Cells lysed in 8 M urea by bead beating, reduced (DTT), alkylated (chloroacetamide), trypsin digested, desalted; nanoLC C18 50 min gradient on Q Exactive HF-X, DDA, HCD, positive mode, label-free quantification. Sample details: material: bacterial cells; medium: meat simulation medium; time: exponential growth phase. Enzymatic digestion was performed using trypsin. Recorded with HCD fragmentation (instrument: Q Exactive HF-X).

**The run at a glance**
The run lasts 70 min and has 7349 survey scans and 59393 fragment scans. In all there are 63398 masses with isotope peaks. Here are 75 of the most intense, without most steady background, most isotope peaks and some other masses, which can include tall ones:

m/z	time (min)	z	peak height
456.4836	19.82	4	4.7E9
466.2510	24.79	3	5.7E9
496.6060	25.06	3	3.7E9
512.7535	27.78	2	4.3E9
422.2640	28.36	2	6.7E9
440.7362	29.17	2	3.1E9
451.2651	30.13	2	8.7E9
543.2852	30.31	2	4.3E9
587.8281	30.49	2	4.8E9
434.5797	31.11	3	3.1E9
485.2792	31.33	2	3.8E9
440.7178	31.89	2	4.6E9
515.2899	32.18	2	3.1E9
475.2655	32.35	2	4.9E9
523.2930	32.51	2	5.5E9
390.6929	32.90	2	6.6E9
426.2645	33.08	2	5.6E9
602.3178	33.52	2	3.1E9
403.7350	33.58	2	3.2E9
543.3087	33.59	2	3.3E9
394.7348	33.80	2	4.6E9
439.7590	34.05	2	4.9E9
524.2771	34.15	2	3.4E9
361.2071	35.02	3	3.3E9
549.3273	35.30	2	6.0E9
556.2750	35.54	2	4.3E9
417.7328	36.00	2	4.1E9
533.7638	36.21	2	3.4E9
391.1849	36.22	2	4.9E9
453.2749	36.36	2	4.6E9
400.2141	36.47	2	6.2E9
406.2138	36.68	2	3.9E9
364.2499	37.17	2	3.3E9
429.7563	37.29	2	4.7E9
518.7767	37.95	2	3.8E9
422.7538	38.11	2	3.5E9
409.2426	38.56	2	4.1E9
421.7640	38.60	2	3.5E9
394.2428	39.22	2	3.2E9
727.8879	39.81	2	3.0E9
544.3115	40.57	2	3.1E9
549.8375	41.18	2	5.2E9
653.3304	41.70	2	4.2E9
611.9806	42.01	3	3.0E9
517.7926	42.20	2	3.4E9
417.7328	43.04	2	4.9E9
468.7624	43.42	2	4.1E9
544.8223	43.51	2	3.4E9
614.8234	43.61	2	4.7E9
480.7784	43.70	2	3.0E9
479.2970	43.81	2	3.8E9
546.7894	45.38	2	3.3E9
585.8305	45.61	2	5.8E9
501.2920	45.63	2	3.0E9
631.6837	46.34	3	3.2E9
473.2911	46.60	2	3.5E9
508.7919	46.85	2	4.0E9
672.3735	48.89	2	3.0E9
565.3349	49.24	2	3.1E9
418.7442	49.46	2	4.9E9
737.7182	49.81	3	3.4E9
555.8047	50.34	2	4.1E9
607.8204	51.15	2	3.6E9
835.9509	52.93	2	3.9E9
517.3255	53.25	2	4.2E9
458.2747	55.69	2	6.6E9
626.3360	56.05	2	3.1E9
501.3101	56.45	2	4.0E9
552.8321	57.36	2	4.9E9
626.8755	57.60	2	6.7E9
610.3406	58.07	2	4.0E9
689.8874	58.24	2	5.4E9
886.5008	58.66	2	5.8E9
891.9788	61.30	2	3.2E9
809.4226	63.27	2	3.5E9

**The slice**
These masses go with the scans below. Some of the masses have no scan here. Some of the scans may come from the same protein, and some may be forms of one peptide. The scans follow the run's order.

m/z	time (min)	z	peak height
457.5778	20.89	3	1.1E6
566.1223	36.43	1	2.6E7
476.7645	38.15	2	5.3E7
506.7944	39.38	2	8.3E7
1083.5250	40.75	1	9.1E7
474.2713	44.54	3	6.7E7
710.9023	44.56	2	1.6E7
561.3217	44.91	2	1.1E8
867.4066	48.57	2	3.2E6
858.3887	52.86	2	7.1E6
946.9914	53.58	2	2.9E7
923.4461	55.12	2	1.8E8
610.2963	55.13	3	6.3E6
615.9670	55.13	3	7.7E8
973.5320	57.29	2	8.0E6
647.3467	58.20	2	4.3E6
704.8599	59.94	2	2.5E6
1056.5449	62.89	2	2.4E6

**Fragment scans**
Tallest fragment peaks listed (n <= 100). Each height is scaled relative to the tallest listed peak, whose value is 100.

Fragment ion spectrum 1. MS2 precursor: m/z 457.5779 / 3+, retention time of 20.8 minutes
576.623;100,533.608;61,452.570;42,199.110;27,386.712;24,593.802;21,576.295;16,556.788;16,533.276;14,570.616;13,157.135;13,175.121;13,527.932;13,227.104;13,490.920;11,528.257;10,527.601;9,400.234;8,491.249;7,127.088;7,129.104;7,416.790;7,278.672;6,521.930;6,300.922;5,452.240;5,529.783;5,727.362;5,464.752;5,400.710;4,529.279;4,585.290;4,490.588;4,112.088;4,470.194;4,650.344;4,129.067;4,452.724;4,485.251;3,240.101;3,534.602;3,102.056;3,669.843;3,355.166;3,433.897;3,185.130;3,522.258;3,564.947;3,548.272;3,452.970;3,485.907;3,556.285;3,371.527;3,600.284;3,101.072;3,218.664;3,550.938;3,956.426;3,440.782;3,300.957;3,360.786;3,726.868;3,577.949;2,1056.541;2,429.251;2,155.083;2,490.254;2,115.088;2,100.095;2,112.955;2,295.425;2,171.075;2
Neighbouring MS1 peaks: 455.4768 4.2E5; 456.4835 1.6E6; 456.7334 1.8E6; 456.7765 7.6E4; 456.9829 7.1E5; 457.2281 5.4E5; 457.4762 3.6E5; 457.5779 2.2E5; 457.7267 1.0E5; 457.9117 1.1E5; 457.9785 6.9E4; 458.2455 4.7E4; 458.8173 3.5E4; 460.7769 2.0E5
Proposed peptide: ALEEKPQREDR
Confidence in the match: 90%
Peak annotations: 101.072 = Imm-Q | 102.056 = Imm-E | 112.088 = Imm-R-NH3 | 157.135 = a_2 | 175.121 = y_1 | 185.130 = b_2 | 400.710 = y_6++ | 433.897 = y_10+++ | 464.752 = y_7++ | 529.279 = y_8++ | 529.783 = y_8++ isotope | 585.290 = y_9-NH3++ | 593.802 = y_9++ | 650.344 = y_10++

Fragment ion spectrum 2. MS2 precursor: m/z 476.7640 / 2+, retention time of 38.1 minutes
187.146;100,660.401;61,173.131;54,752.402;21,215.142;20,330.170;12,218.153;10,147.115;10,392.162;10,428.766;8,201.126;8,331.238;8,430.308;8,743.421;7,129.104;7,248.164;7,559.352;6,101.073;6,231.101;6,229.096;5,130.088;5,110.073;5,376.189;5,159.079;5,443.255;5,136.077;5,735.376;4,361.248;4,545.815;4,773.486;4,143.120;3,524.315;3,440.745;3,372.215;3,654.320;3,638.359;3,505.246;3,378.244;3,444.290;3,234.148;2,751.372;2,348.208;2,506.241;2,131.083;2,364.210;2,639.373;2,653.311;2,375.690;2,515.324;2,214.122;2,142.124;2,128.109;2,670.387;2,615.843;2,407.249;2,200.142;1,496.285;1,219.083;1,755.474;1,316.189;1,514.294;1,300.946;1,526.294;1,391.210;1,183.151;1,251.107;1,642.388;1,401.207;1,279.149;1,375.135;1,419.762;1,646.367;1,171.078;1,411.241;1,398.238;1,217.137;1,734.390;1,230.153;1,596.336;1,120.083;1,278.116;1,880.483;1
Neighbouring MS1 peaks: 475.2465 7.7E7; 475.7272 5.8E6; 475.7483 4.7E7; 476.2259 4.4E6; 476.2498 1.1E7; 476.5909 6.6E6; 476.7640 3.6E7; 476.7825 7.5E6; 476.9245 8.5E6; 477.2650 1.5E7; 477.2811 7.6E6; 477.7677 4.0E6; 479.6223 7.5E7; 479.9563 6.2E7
Proposed peptide: SLNNYLTK
Confidence in the match: 99%
Peak annotations: 129.104 = y_1-H2O | 130.088 = y_1-NH3 | 136.077 = Imm-Y | 147.115 = y_1 | 173.131 = a_2 | 201.126 = b_2 | 230.153 = y_2-H2O | 248.164 = y_2 | 361.248 = y_3 | 392.162 = int NNY | 505.246 = int LNNY | 524.315 = y_4 | 638.359 = y_5 | 734.390 = y_6-H2O | 735.376 = y_6-NH3 | 752.402 = y_6

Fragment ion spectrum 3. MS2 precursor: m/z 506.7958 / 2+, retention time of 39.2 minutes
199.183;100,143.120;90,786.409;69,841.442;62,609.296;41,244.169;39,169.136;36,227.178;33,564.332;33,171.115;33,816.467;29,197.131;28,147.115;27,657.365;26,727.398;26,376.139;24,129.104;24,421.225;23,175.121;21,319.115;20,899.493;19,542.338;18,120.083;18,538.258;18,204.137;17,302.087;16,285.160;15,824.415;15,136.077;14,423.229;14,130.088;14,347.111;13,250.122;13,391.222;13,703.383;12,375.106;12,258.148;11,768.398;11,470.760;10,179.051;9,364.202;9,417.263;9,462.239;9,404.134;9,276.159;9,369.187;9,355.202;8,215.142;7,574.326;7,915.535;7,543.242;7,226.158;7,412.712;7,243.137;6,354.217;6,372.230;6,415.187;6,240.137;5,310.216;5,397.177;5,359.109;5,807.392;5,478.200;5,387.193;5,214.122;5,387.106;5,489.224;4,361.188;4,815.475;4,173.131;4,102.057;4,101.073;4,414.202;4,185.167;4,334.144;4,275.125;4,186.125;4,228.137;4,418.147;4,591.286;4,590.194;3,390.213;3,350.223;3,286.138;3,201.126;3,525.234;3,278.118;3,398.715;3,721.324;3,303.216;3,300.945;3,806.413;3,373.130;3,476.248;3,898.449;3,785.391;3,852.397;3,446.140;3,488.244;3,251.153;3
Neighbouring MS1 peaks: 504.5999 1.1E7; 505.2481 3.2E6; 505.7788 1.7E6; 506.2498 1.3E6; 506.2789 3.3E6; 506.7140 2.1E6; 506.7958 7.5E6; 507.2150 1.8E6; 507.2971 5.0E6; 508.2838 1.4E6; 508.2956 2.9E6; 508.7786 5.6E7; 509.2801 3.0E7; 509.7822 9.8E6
Proposed peptide: LLEDGLQPK
Confidence in the match: 99%
Peak annotations: 101.073 = Imm-Q | 102.057 = Imm-E | 129.104 = y_1-H2O | 130.088 = y_1-NH3 | 147.115 = y_1 | 199.183 = a_2 | 226.158 = y_2-H2O | 227.178 = b_2 | 244.169 = y_2 | 354.217 = y_3-H2O | 355.202 = y_3-NH3 | 372.230 = y_3 | 414.202 = int DGLQ | 415.187 = int LEDG | 542.338 = y_5 | 657.365 = y_6 | 768.398 = y_7-H2O | 786.409 = y_7 | 899.493 = y_8

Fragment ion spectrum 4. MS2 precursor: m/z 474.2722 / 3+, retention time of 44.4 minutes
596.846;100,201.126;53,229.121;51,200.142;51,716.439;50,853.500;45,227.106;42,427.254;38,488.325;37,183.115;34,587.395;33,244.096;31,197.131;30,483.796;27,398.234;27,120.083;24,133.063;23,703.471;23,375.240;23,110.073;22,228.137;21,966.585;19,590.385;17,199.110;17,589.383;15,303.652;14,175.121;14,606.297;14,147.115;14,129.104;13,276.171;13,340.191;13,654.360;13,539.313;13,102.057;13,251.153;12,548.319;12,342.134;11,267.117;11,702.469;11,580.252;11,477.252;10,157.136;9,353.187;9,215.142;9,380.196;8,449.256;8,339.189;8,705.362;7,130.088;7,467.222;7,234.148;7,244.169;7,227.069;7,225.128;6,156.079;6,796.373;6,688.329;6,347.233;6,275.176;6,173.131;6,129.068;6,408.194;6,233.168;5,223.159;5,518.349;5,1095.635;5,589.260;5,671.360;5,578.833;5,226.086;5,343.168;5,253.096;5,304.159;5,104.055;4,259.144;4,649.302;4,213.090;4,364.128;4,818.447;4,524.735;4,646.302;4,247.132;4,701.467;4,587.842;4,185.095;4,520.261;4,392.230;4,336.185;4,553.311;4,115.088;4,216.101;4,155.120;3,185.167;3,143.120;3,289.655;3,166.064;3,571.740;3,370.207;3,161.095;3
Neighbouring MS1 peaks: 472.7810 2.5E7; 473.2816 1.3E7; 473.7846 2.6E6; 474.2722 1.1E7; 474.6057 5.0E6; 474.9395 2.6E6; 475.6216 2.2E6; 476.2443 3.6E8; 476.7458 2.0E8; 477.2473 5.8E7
Proposed peptide: IDPELHEVLVTR
Confidence in the match: 99%
Peak annotations: 102.057 = Imm-E | 110.073 = Imm-H | 175.121 = y_1 | 185.095 = int DP-CO | 199.110 = int PE-CO | 201.126 = a_2 | 213.090 = int DP | 223.159 = int LH-CO | 227.106 = int PE | 229.121 = b_2 | 251.153 = int LH | 259.144 = y_2-NH3 | 276.171 = y_2 | 340.191 = int PEL | 342.134 = int DPE | 353.187 = b_6++ | 375.240 = y_3 | 380.196 = int ELH | 398.234 = y_10+++ | 427.254 = y_7++ | 477.252 = int PELH | 483.796 = y_8++ | 488.325 = y_4 | 539.313 = y_9-H2O++ | 548.319 = y_9++ | 587.395 = y_5 | 587.842 = y_10-H2O++ | 596.846 = y_10++ | 606.297 = int PELHE | 654.360 = y_11++ | 705.362 = b_6 | 716.439 = y_6 | 853.500 = y_7 | 966.585 = y_8 | 1095.635 = y_9

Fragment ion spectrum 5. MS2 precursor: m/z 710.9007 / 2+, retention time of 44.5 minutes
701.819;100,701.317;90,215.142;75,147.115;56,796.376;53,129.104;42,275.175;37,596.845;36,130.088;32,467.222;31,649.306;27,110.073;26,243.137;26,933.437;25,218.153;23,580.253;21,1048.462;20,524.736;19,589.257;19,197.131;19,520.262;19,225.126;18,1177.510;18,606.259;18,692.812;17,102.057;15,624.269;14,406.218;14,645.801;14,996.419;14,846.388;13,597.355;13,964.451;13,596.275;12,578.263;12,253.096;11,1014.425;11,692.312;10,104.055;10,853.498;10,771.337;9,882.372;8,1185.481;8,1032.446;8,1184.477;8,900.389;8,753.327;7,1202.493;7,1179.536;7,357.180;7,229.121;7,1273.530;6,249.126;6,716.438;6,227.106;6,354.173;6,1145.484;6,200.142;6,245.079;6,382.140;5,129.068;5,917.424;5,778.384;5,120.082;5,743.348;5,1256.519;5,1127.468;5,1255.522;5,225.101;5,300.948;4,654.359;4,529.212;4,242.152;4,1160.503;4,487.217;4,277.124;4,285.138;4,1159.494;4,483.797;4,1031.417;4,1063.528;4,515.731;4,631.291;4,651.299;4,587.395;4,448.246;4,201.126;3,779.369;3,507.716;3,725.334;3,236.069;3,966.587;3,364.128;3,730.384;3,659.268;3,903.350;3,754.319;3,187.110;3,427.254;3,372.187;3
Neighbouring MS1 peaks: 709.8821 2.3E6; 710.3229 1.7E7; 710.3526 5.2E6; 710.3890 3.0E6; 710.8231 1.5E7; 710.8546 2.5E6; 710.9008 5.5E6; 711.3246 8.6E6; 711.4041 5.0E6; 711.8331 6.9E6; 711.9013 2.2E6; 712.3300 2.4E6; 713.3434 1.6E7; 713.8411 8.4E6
Same neutral mass as scan 4, in a different charge state and at about the same time. The peaks in common include that scan's y_5, y_6, y_7, y_7++, y_8, y_8++, y_10++ and y_11++.
Proposed peptide: IDPELHEVLVTR
Confidence in the match: 90%
Peak annotations: 102.057 = Imm-E | 110.073 = Imm-H | 201.126 = a_2 | 229.121 = b_2 | 427.254 = y_7++ | 483.797 = y_8++ | 587.395 = y_5 | 596.845 = y_10++ | 654.359 = y_11++ | 716.438 = y_6 | 853.498 = y_7 | 966.587 = y_8

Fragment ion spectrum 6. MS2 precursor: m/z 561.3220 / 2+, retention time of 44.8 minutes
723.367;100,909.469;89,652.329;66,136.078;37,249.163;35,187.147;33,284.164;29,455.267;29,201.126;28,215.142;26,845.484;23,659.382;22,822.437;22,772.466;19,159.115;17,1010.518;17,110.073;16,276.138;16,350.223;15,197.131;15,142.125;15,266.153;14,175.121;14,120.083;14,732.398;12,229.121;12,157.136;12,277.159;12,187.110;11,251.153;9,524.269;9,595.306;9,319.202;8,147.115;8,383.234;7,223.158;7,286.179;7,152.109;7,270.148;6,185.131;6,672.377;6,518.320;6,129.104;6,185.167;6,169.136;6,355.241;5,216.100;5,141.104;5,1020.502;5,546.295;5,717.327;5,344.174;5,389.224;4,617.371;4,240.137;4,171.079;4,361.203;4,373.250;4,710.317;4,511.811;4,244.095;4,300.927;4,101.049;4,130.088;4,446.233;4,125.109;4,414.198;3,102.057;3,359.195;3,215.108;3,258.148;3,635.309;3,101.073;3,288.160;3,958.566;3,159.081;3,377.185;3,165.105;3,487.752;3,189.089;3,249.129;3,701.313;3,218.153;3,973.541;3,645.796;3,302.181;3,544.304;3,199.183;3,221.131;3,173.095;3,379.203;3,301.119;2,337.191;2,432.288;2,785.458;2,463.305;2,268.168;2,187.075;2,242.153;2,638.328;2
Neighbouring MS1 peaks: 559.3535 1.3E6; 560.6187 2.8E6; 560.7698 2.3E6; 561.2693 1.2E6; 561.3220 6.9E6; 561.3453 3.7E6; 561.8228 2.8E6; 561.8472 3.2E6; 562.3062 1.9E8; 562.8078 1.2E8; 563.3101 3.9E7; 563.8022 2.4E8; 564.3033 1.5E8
Proposed peptide: YLIDNAITAK
Confidence in the match: 99%
Peak annotations: 129.104 = y_1-H2O | 130.088 = y_1-NH3 | 136.078 = Imm-Y | 147.115 = y_1 | 201.126 = y_2-NH3 | 218.153 = y_2 | 249.163 = a_2 | 277.159 = b_2 | 319.202 = y_3 | 432.288 = y_4 | 617.371 = y_6 | 732.398 = y_7 | 845.484 = y_8 | 958.566 = y_9
Likely also present: LTSVAGAYWR/2 at m/z 562.31, with 175.121 = y_1 | 215.142 = b_2 | 361.203 = y_2 | 524.269 = y_3 | 595.306 = y_4 | 652.329 = y_5 | 723.367 = y_6 | 822.437 = y_7 | 909.469 = y_8 | 1010.518 = y_9

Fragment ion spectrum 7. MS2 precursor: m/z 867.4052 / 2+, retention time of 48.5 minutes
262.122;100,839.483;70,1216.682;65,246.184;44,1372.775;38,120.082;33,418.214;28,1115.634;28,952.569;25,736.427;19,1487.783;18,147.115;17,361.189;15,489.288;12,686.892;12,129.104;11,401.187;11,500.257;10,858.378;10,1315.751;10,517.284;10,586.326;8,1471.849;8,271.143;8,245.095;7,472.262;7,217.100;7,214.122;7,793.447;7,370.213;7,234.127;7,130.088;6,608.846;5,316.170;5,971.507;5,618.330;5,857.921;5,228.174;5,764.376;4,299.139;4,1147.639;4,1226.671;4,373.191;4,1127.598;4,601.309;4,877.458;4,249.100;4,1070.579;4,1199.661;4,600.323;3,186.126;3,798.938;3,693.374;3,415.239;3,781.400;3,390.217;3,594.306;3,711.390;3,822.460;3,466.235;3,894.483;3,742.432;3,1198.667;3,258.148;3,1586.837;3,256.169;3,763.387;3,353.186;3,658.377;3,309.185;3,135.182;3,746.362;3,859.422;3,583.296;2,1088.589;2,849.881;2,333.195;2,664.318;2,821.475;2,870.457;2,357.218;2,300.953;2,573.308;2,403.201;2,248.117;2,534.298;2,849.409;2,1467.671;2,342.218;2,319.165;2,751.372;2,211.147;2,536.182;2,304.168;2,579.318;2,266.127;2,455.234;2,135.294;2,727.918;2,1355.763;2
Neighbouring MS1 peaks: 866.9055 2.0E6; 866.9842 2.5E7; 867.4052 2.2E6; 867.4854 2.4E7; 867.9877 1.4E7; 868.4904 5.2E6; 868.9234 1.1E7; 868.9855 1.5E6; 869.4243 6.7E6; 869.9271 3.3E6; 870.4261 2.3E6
Proposed peptide: QHGDDSGATLGDIFGDK at M+1
Confidence in the match: 60%
Runners-up: other [40%]
Peak annotations: 120.082 = Imm-F | 129.104 = y_1-H2O | 130.088 = y_1-NH3 | 147.115 = y_1 | 248.117 = b_2-H2O | 249.100 = b_2-NH3 | 266.127 = b_2 | 319.165 = y_3 | 466.235 = y_4 | 536.182 = b_5-NH3 | 579.318 = y_5 | 751.372 = y_7 | 858.378 = precursor-NH3++ | 1467.671 = y_15

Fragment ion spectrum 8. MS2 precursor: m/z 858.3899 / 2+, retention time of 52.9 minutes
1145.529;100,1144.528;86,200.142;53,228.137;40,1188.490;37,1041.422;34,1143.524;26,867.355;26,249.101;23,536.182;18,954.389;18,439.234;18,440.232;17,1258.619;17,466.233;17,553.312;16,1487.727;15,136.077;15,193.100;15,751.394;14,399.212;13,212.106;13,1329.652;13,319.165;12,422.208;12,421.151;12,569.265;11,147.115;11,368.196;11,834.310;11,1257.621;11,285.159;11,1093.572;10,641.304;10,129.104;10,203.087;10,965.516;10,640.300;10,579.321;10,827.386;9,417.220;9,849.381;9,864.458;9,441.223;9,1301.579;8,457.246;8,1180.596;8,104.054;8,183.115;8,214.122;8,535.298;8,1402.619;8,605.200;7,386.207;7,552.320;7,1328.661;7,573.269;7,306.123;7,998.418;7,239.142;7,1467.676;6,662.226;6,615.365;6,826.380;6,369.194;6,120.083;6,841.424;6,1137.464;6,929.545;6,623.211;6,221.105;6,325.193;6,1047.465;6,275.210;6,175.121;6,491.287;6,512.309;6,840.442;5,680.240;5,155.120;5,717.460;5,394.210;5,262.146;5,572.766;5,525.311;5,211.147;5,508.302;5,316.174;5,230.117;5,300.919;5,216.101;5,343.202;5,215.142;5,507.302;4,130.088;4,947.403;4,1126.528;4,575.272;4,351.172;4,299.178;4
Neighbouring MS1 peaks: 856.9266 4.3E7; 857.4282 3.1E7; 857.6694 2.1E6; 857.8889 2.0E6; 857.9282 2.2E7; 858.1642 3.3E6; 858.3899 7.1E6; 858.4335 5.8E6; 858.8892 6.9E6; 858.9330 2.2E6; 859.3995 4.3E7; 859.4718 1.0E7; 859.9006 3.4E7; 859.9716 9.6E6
Proposed peptide: [Gln->pyro-Glu]-QHGDDSGATLGDIFGDK
Confidence in the match: 99%
Peak annotations: 120.083 = Imm-F | 129.104 = y_1-H2O | 130.088 = y_1-NH3 | 147.115 = y_1 | 221.105 = a_2 | 249.101 = b_2 | 262.146 = y_2 | 306.123 = b_3 | 319.165 = y_3 | 421.151 = b_4 | 466.233 = y_4 | 536.182 = b_5 | 579.321 = y_5 | 605.200 = b_6-H2O | 623.211 = b_6 | 662.226 = b_7-H2O | 680.240 = b_7 | 834.310 = b_9-H2O | 849.381 = precursor-H2O++ | 864.458 = y_8 | 947.403 = b_10-H2O | 965.516 = y_9 | 1093.572 = y_11 | 1137.464 = b_12 | 1180.596 = y_12 | 1467.676 = y_15
Likely also present: NLGTALPGYWAGSYDK/2 at m/z 856.92, with 228.137 = b_2 | 285.159 = b_3 | 386.207 = b_4 | 457.246 = b_5 | 569.265 = y_5 | 640.300 = y_6 | 826.380 = y_7 | 1143.524 = y_10

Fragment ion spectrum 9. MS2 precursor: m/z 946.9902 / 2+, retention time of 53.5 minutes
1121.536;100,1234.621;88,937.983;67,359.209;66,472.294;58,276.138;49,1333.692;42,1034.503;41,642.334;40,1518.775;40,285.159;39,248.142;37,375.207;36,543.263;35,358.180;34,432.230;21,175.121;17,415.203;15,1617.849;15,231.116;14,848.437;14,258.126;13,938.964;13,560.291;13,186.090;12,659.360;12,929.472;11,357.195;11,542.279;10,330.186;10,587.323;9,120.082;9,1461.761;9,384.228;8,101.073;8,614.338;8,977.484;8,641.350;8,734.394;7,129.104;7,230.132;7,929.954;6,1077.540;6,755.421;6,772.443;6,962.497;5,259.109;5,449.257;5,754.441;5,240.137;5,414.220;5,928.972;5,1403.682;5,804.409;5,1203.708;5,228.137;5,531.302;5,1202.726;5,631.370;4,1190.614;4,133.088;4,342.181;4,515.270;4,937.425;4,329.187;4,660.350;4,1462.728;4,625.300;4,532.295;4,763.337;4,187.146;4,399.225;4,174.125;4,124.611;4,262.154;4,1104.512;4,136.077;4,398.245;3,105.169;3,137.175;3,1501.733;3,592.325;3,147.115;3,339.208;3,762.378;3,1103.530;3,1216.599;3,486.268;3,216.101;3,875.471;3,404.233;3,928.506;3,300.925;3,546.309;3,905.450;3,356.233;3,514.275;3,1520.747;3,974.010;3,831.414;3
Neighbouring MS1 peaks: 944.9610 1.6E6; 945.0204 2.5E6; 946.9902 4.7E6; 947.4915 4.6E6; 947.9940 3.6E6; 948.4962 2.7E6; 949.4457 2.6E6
Proposed peptide: QFVGQVISGENFDLPSR
Confidence in the match: 99%
Peak annotations: 101.073 = a_1 | 120.082 = Imm-F | 175.121 = y_1 | 186.090 = int GQ | 228.137 = int QV | 248.142 = a_2 | 258.126 = b_2-H2O | 259.109 = b_2-NH3 | 262.154 = y_2 | 276.138 = b_2 | 285.159 = int VGQ | 342.181 = y_3-NH3 | 357.195 = b_3-H2O | 358.180 = b_3-NH3 | 359.209 = y_3 | 375.207 = b_3 | 384.228 = int VGQV | 398.245 = int GQVI | 404.233 = a_4 | 414.220 = b_4-H2O | 415.203 = b_4-NH3 | 432.230 = b_4 | 472.294 = y_4 | 532.295 = a_5 | 542.279 = b_5-H2O | 543.263 = b_5-NH3 | 560.291 = b_5 | 587.323 = y_5 | 641.350 = b_6-H2O | 642.334 = b_6-NH3 | 659.360 = b_6 | 734.394 = y_6 | 754.441 = b_7-H2O | 755.421 = b_7-NH3 | 772.443 = b_7 | 831.414 = y_7-NH3 | 848.437 = y_7 | 937.983 = precursor-H2O++ | 977.484 = y_8 | 1034.503 = y_9 | 1103.530 = y_10-H2O | 1104.512 = y_10-NH3 | 1121.536 = y_10 | 1234.621 = y_11 | 1333.692 = y_12 | 1403.682 = b_13-H2O | 1461.761 = y_13 | 1518.775 = y_14 | 1617.849 = y_15

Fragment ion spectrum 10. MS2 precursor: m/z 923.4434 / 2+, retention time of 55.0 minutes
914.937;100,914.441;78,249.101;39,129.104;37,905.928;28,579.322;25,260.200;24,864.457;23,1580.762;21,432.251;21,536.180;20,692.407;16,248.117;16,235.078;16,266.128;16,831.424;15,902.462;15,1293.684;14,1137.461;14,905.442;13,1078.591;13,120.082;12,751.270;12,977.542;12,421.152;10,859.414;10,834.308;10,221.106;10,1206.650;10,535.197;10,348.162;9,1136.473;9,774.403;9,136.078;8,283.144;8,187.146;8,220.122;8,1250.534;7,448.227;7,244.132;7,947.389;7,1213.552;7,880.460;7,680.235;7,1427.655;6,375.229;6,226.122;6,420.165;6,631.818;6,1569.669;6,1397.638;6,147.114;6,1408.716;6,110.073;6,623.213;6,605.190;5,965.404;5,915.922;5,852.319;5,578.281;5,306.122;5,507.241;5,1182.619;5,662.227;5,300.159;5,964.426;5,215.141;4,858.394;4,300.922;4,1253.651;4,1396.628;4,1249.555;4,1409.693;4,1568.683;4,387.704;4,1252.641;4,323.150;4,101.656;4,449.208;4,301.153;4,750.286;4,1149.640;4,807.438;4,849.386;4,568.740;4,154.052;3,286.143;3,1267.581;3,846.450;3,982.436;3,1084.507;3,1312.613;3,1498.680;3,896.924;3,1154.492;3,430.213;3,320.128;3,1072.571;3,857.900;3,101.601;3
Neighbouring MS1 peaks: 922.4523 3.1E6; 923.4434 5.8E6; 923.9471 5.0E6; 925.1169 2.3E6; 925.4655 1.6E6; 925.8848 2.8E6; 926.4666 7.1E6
Proposed peptide: QHGDDSGATLGDIFGDKL
Confidence in the match: 99%
Peak annotations: 110.073 = Imm-H | 120.082 = Imm-F | 187.146 = int TL-CO | 215.141 = int TL | 244.132 = int DK | 248.117 = b_2-H2O | 249.101 = b_2-NH3 | 260.200 = y_2 | 266.128 = b_2 | 286.143 = int LGD | 301.153 = int GDK | 306.122 = b_3-NH3 | 320.128 = int FGD | 323.150 = b_3 | 375.229 = y_3 | 420.165 = b_4-H2O | 421.152 = b_4-NH3 | 432.251 = y_4 | 448.227 = int FGDK | 535.197 = b_5-H2O | 536.180 = b_5-NH3 | 568.740 = b_12-H2O++ | 579.322 = y_5 | 623.213 = b_6-NH3 | 680.235 = b_7-NH3 | 692.407 = y_6 | 750.286 = b_8-H2O | 751.270 = b_8-NH3 | 807.438 = y_7 | 846.450 = y_8-H2O | 849.386 = b_17-NH3++ | 852.319 = b_9-NH3 | 857.900 = b_17++ | 858.394 = b_17++ isotope | 859.414 = y_17++ | 864.457 = y_8 | 914.441 = precursor-H2O++ | 914.937 = precursor-NH3++ | 964.426 = b_10-H2O | 965.404 = b_10-NH3 | 977.542 = y_9 | 982.436 = b_10 | 1078.591 = y_10 | 1136.473 = b_12-H2O | 1137.461 = b_12-NH3 | 1149.640 = y_11 | 1154.492 = b_12 | 1206.650 = y_12 | 1249.555 = b_13-H2O | 1250.534 = b_13-NH3 | 1267.581 = b_13 | 1293.684 = y_13 | 1396.628 = b_14-H2O | 1397.638 = b_14-H2O isotope | 1408.716 = y_14 | 1568.683 = b_16-H2O | 1569.669 = b_16-NH3 | 1580.762 = y_16

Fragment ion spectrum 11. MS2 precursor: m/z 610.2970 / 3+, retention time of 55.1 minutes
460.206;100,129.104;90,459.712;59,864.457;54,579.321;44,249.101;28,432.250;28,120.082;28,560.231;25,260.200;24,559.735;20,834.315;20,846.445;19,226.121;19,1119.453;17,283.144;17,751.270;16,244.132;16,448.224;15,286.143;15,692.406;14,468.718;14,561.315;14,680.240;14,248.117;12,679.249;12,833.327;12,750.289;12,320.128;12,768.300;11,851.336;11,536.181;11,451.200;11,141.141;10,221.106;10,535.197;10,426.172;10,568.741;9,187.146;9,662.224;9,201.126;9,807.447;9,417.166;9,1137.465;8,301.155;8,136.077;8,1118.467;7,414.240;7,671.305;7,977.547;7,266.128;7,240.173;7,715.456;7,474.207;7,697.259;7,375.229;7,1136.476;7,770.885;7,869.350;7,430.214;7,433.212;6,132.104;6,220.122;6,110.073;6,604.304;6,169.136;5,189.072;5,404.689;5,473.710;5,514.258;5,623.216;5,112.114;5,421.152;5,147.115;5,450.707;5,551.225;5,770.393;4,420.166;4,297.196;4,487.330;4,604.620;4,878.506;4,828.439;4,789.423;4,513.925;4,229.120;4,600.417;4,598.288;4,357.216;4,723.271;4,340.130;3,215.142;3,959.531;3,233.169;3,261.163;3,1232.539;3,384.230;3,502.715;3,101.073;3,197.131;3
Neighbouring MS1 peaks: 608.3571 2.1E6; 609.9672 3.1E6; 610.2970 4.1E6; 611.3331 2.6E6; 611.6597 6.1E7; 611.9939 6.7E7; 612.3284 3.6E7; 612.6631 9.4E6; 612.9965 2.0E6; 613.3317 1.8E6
Relative to scan 10, the neutral mass is about 17.00 Da lighter. Shared peaks include that scan's y_2, y_3, y_4, y_5, y_6, y_8 and y_9. Shifted by that mass: scan 10's b_12 to 1137.465.
Proposed peptide: [Gln->pyro-Glu]-QHGDDSGATLGDIFGDKL
Confidence in the match: 90%
Peak annotations: 101.073 = Imm-Q | 110.073 = Imm-H | 120.082 = Imm-F | 132.104 = y_1 | 221.106 = a_2 | 249.101 = b_2 | 260.200 = y_2 | 286.143 = int LGD | 301.155 = int GDK | 320.128 = int FGD | 357.216 = y_3-H2O | 375.229 = y_3 | 414.240 = y_4-H2O | 421.152 = b_4 | 432.250 = y_4 | 433.212 = int GDIF | 448.224 = int FGDK | 474.207 = b_10-H2O++ | 502.715 = b_11-H2O++ | 536.181 = b_5 | 560.231 = b_12-H2O++ | 561.315 = y_5-H2O | 579.321 = y_5 | 604.620 = precursor-NH3+++ | 623.216 = b_6 | 662.224 = b_7-H2O | 680.240 = b_7 | 692.406 = y_6 | 751.270 = b_8 | 789.423 = y_7-H2O | 834.315 = b_9-H2O | 846.445 = y_8-H2O | 864.457 = y_8 | 959.531 = y_9-H2O | 977.547 = y_9 | 1119.453 = b_12-H2O | 1137.465 = b_12 | 1232.539 = b_13-H2O

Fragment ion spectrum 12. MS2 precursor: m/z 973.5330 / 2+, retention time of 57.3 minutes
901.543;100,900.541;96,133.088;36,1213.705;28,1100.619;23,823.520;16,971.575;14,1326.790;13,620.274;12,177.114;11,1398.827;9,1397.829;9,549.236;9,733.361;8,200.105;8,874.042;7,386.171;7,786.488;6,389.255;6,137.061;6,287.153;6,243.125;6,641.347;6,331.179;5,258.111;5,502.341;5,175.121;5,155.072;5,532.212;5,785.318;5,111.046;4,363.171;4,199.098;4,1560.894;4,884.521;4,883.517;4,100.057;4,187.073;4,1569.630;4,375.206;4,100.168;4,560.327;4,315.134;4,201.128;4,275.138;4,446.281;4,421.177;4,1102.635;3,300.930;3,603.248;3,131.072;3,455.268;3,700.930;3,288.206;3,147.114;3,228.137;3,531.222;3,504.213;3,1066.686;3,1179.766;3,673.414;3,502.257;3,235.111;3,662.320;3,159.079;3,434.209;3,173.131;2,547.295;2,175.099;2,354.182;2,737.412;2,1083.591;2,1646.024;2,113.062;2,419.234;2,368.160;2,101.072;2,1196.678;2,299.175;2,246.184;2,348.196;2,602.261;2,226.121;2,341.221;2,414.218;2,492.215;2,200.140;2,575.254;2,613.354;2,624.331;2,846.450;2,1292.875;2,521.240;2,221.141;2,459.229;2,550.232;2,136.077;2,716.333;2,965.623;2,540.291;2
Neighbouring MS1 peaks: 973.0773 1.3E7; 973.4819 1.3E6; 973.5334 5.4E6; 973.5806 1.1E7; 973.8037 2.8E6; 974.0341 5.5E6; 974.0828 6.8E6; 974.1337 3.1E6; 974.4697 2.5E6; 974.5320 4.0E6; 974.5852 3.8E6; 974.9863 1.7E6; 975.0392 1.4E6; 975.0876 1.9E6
Proposed peptide: ADAQYAIIEANGNILTLR
Confidence in the match: 99%
Peak annotations: 101.072 = Imm-Q | 136.077 = Imm-Y | 159.079 = a_2 | 175.121 = y_1 | 187.073 = b_2 | 200.105 = int AQ | 200.140 = int NI-CO | 228.137 = int NI | 235.111 = int YA | 258.111 = b_3 | 288.206 = y_2 | 315.134 = int DAQ | 341.221 = int NIL | 348.196 = int YAI | 363.171 = int AQY | 368.160 = b_4-H2O | 386.171 = b_4 | 389.255 = y_3 | 434.209 = int AQYA | 502.341 = y_4 | 521.240 = a_5 | 531.222 = b_5-H2O | 532.212 = b_5-NH3 | 549.236 = b_5 | 602.261 = b_6-H2O | 603.248 = b_6-NH3 | 620.274 = b_6 | 716.333 = b_7-NH3 | 733.361 = b_7 | 786.488 = y_7 | 846.450 = b_8 | 883.517 = y_8-NH3 | 884.521 = y_8-NH3 isotope | 900.541 = y_8 | 901.543 = y_8 isotope | 971.575 = y_9 | 1083.591 = y_10-NH3 | 1100.619 = y_10 | 1196.678 = y_11-NH3 | 1213.705 = y_11 | 1326.790 = y_12 | 1397.829 = y_13 | 1398.827 = y_13 isotope | 1560.894 = y_14

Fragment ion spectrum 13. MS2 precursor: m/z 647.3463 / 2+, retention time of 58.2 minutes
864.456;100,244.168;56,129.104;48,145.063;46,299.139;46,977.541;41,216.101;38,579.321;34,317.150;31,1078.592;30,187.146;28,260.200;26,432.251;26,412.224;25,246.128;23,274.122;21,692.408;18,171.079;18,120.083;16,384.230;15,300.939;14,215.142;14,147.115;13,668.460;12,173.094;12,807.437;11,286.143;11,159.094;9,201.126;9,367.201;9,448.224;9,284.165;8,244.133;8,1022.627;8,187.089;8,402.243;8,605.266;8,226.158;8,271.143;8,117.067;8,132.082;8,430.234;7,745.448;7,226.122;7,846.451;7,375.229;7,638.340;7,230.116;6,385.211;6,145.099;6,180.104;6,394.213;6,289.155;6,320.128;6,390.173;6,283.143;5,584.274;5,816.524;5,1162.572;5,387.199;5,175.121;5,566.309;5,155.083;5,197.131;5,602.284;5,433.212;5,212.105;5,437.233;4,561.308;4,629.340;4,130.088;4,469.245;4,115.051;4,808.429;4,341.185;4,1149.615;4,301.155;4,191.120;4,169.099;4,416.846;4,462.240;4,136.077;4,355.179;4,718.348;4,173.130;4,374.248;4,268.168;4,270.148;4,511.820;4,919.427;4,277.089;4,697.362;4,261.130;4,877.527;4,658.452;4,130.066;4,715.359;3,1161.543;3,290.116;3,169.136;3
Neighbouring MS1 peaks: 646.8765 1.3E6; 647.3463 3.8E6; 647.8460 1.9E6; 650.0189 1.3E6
Compared with scan 10, this peptide measures about 552.19 Da lighter. Recurring here: that scan's y_3, y_4, y_5, y_6, y_7, y_8, y_9 and y_10. Moved by the same mass: scan 10's b_10 to 430.234 (b_5 here), b_12 to 602.284 (b_7 here).
Proposed peptide: SGATLGDIFGDKL
Confidence in the match: 99%
Peak annotations: 117.067 = a_2 | 120.083 = Imm-F | 145.063 = b_2 | 145.099 = int AT-CO | 155.083 = int AT-H2O | 173.094 = int AT | 187.146 = int TL-CO | 197.131 = int TL-H2O | 212.105 = int GAT-H2O | 215.142 = int TL | 216.101 = b_3 | 230.116 = int GAT | 244.133 = int DK | 260.200 = y_2 | 286.143 = int LGD | 289.155 = a_4 | 299.139 = b_4-H2O | 301.155 = int GDK | 317.150 = b_4 | 320.128 = int FGD | 375.229 = y_3 | 402.243 = a_5 | 412.224 = b_5-H2O | 430.234 = b_5 | 432.251 = y_4 | 433.212 = int GDIF | 448.224 = int FGDK | 469.245 = b_6-H2O | 561.308 = y_5-H2O | 566.309 = y_11-H2O++ | 579.321 = y_5 | 584.274 = b_7-H2O | 602.284 = b_7 | 638.340 = precursor-H2O++ | 692.408 = y_6 | 697.362 = b_8-H2O | 807.437 = y_7 | 846.451 = y_8-H2O | 864.456 = y_8 | 977.541 = y_9 | 1078.592 = y_10

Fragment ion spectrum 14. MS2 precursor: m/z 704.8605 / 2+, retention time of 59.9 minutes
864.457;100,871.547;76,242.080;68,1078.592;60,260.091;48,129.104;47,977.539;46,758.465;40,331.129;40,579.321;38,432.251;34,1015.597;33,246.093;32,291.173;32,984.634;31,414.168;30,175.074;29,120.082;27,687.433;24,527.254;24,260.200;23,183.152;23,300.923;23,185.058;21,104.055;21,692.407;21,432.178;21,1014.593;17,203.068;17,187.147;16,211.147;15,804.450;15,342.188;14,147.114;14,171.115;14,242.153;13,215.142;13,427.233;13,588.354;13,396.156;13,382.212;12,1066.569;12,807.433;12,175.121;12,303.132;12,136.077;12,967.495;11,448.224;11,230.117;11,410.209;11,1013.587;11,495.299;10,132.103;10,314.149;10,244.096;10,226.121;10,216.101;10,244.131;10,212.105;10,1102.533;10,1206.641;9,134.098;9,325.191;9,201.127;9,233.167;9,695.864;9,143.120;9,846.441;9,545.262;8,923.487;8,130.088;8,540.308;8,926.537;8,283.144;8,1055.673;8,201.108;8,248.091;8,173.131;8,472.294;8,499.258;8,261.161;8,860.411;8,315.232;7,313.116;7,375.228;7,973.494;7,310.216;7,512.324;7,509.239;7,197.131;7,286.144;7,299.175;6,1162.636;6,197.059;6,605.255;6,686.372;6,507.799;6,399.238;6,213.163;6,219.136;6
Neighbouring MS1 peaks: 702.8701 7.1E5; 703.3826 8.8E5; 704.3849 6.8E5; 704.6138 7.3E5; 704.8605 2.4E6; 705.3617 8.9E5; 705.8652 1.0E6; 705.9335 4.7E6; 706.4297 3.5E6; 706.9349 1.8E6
Against scan 13, the neutral mass is about 115.03 Da heavier. Shared peaks include that scan's y_3, y_4, y_5, y_6, y_7, y_8, y_9 and y_10. Moved by the same mass: that scan's b_2 to 260.091 (b_3 here), b_3 to 331.129 (b_4 here), b_4 to 432.178 (b_5 here), b_5 to 545.262 (b_6 here).
Proposed peptide: DSGATLGDIFGDKL
Confidence in the match: 99%
Peak annotations: 120.082 = Imm-F | 132.103 = y_1 | 143.120 = int LG-CO | 171.115 = int LG | 175.074 = a_2 | 185.058 = b_2-H2O | 187.147 = int TL-CO | 197.131 = int TL-H2O | 203.068 = b_2 | 212.105 = int GAT-H2O | 215.142 = int TL | 216.101 = int SGA | 230.117 = int GAT | 233.167 = int IF-CO | 242.080 = b_3-H2O | 244.131 = int DK | 260.091 = b_3 | 260.200 = y_2 | 261.161 = int IF | 286.144 = int LGD | 303.132 = a_4 | 313.116 = b_4-H2O | 331.129 = b_4 | 375.228 = y_3 | 414.168 = b_5-H2O | 432.178 = b_5 | 432.251 = y_4 | 448.224 = int FGDK | 527.254 = b_6-H2O | 545.262 = b_6 | 579.321 = y_5 | 692.407 = y_6 | 807.433 = y_7 | 846.441 = y_8-H2O | 864.457 = y_8 | 977.539 = y_9 | 1078.592 = y_10 | 1206.641 = y_12

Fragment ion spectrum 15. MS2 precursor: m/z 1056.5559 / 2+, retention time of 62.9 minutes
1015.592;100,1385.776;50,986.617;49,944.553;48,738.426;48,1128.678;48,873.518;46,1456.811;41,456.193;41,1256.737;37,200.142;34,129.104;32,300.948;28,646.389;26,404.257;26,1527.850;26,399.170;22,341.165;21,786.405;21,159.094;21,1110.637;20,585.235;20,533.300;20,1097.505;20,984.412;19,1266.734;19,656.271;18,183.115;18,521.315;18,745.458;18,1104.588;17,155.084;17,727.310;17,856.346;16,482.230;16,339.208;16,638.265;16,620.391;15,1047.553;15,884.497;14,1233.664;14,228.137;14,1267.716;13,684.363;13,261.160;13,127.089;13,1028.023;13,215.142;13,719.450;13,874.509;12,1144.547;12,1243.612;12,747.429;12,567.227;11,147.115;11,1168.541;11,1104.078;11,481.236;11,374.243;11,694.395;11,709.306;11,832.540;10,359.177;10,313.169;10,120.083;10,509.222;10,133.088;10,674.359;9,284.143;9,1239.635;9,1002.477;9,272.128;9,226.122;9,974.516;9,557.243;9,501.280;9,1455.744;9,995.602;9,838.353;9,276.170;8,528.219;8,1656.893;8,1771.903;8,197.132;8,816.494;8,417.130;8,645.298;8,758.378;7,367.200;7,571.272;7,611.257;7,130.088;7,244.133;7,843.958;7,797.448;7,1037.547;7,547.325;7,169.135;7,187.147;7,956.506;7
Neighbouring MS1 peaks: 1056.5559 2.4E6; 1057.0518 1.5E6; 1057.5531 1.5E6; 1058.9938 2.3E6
Proposed peptide: GPWDEAAEQIAAGAVLEGTVK
Confidence in the match: 90%
Peak annotations: 127.089 = a_2 | 129.104 = y_1-H2O | 130.088 = y_1-NH3 | 147.115 = y_1 | 155.084 = b_2 | 159.094 = Imm-W | 228.137 = int GAV | 272.128 = int EAA | 284.143 = int PW | 313.169 = a_3 | 341.165 = b_3 | 399.170 = int PWD | 404.257 = y_4 | 456.193 = b_4 | 528.219 = int PWDE | 533.300 = y_5 | 557.243 = a_5 | 567.227 = b_5-H2O | 585.235 = b_5 | 638.265 = b_6-H2O | 646.389 = y_6 | 656.271 = b_6 | 709.306 = b_7-H2O | 727.310 = b_7 | 745.458 = y_7 | 816.494 = y_8 | 838.353 = b_8-H2O | 856.346 = b_8 | 873.518 = y_9 | 944.553 = y_10 | 984.412 = b_9 | 1015.592 = y_11 | 1028.023 = y_20++ | 1047.553 = precursor-H2O++ | 1097.505 = b_10 | 1128.678 = y_12 | 1168.541 = b_11 | 1256.737 = y_13 | 1385.776 = y_14 | 1456.811 = y_15 | 1527.850 = y_16 | 1656.893 = y_17 | 1771.903 = y_18

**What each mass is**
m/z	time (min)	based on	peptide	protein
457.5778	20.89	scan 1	ALEEKPQREDR	rpsA
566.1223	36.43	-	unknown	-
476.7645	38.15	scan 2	SLNNYLTK	Toxin-antitoxin system HicB family antitoxin (A0A9Q3SYQ3)
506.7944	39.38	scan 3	LLEDGLQPK	Toxin-antitoxin system HicB family antitoxin (A0A9Q3SYQ3)
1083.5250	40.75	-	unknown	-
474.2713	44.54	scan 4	IDPELHEVLVTR	Toxin-antitoxin system HicB family antitoxin (A0A9Q3SYQ3)
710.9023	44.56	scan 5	IDPELHEVLVTR	Toxin-antitoxin system HicB family antitoxin (A0A9Q3SYQ3)
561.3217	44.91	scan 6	YLIDNAITAK	Toxin-antitoxin system HicB family antitoxin (A0A9Q3SYQ3)
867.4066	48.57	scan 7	QHGDDSGATLGDIFGDK at M+1 (uncertain)	rpsA, if the peptide is right
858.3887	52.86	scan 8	[Gln->pyro-Glu]-QHGDDSGATLGDIFGDK	rpsA
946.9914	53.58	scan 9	QFVGQVISGENFDLPSR	Toxin-antitoxin system HicB family antitoxin (A0A9Q3SYQ3)
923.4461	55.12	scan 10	QHGDDSGATLGDIFGDKL	rpsA
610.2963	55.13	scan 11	[Gln->pyro-Glu]-QHGDDSGATLGDIFGDKL	rpsA
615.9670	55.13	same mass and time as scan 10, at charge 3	QHGDDSGATLGDIFGDKL	rpsA
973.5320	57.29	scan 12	ADAQYAIIEANGNILTLR	Toxin-antitoxin system HicB family antitoxin (A0A9Q3SYQ3)
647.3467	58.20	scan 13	SGATLGDIFGDKL	rpsA
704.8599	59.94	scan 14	DSGATLGDIFGDKL	rpsA
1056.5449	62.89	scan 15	GPWDEAAEQIAAGAVLEGTVK	rpsA

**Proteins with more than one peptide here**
- Scans 1, 8, 10, 11, 13, 14 and 15: 6 peptides of 30S ribosomal protein S1 (rpsA, A0A9Q3SY01). These scans cover residues 271-291, 353-363 and 380-397 of its 397 residues. Scan 7 may belong here too.
- Scans 2, 3, 4, 5, 6, 9 and 12: 6 peptides of Toxin-antitoxin system HicB family antitoxin (C122C_1256, A0A9Q3SYQ3). These scans cover residues 19-30, 37-53, 59-75 and 86-113 of its 116 residues.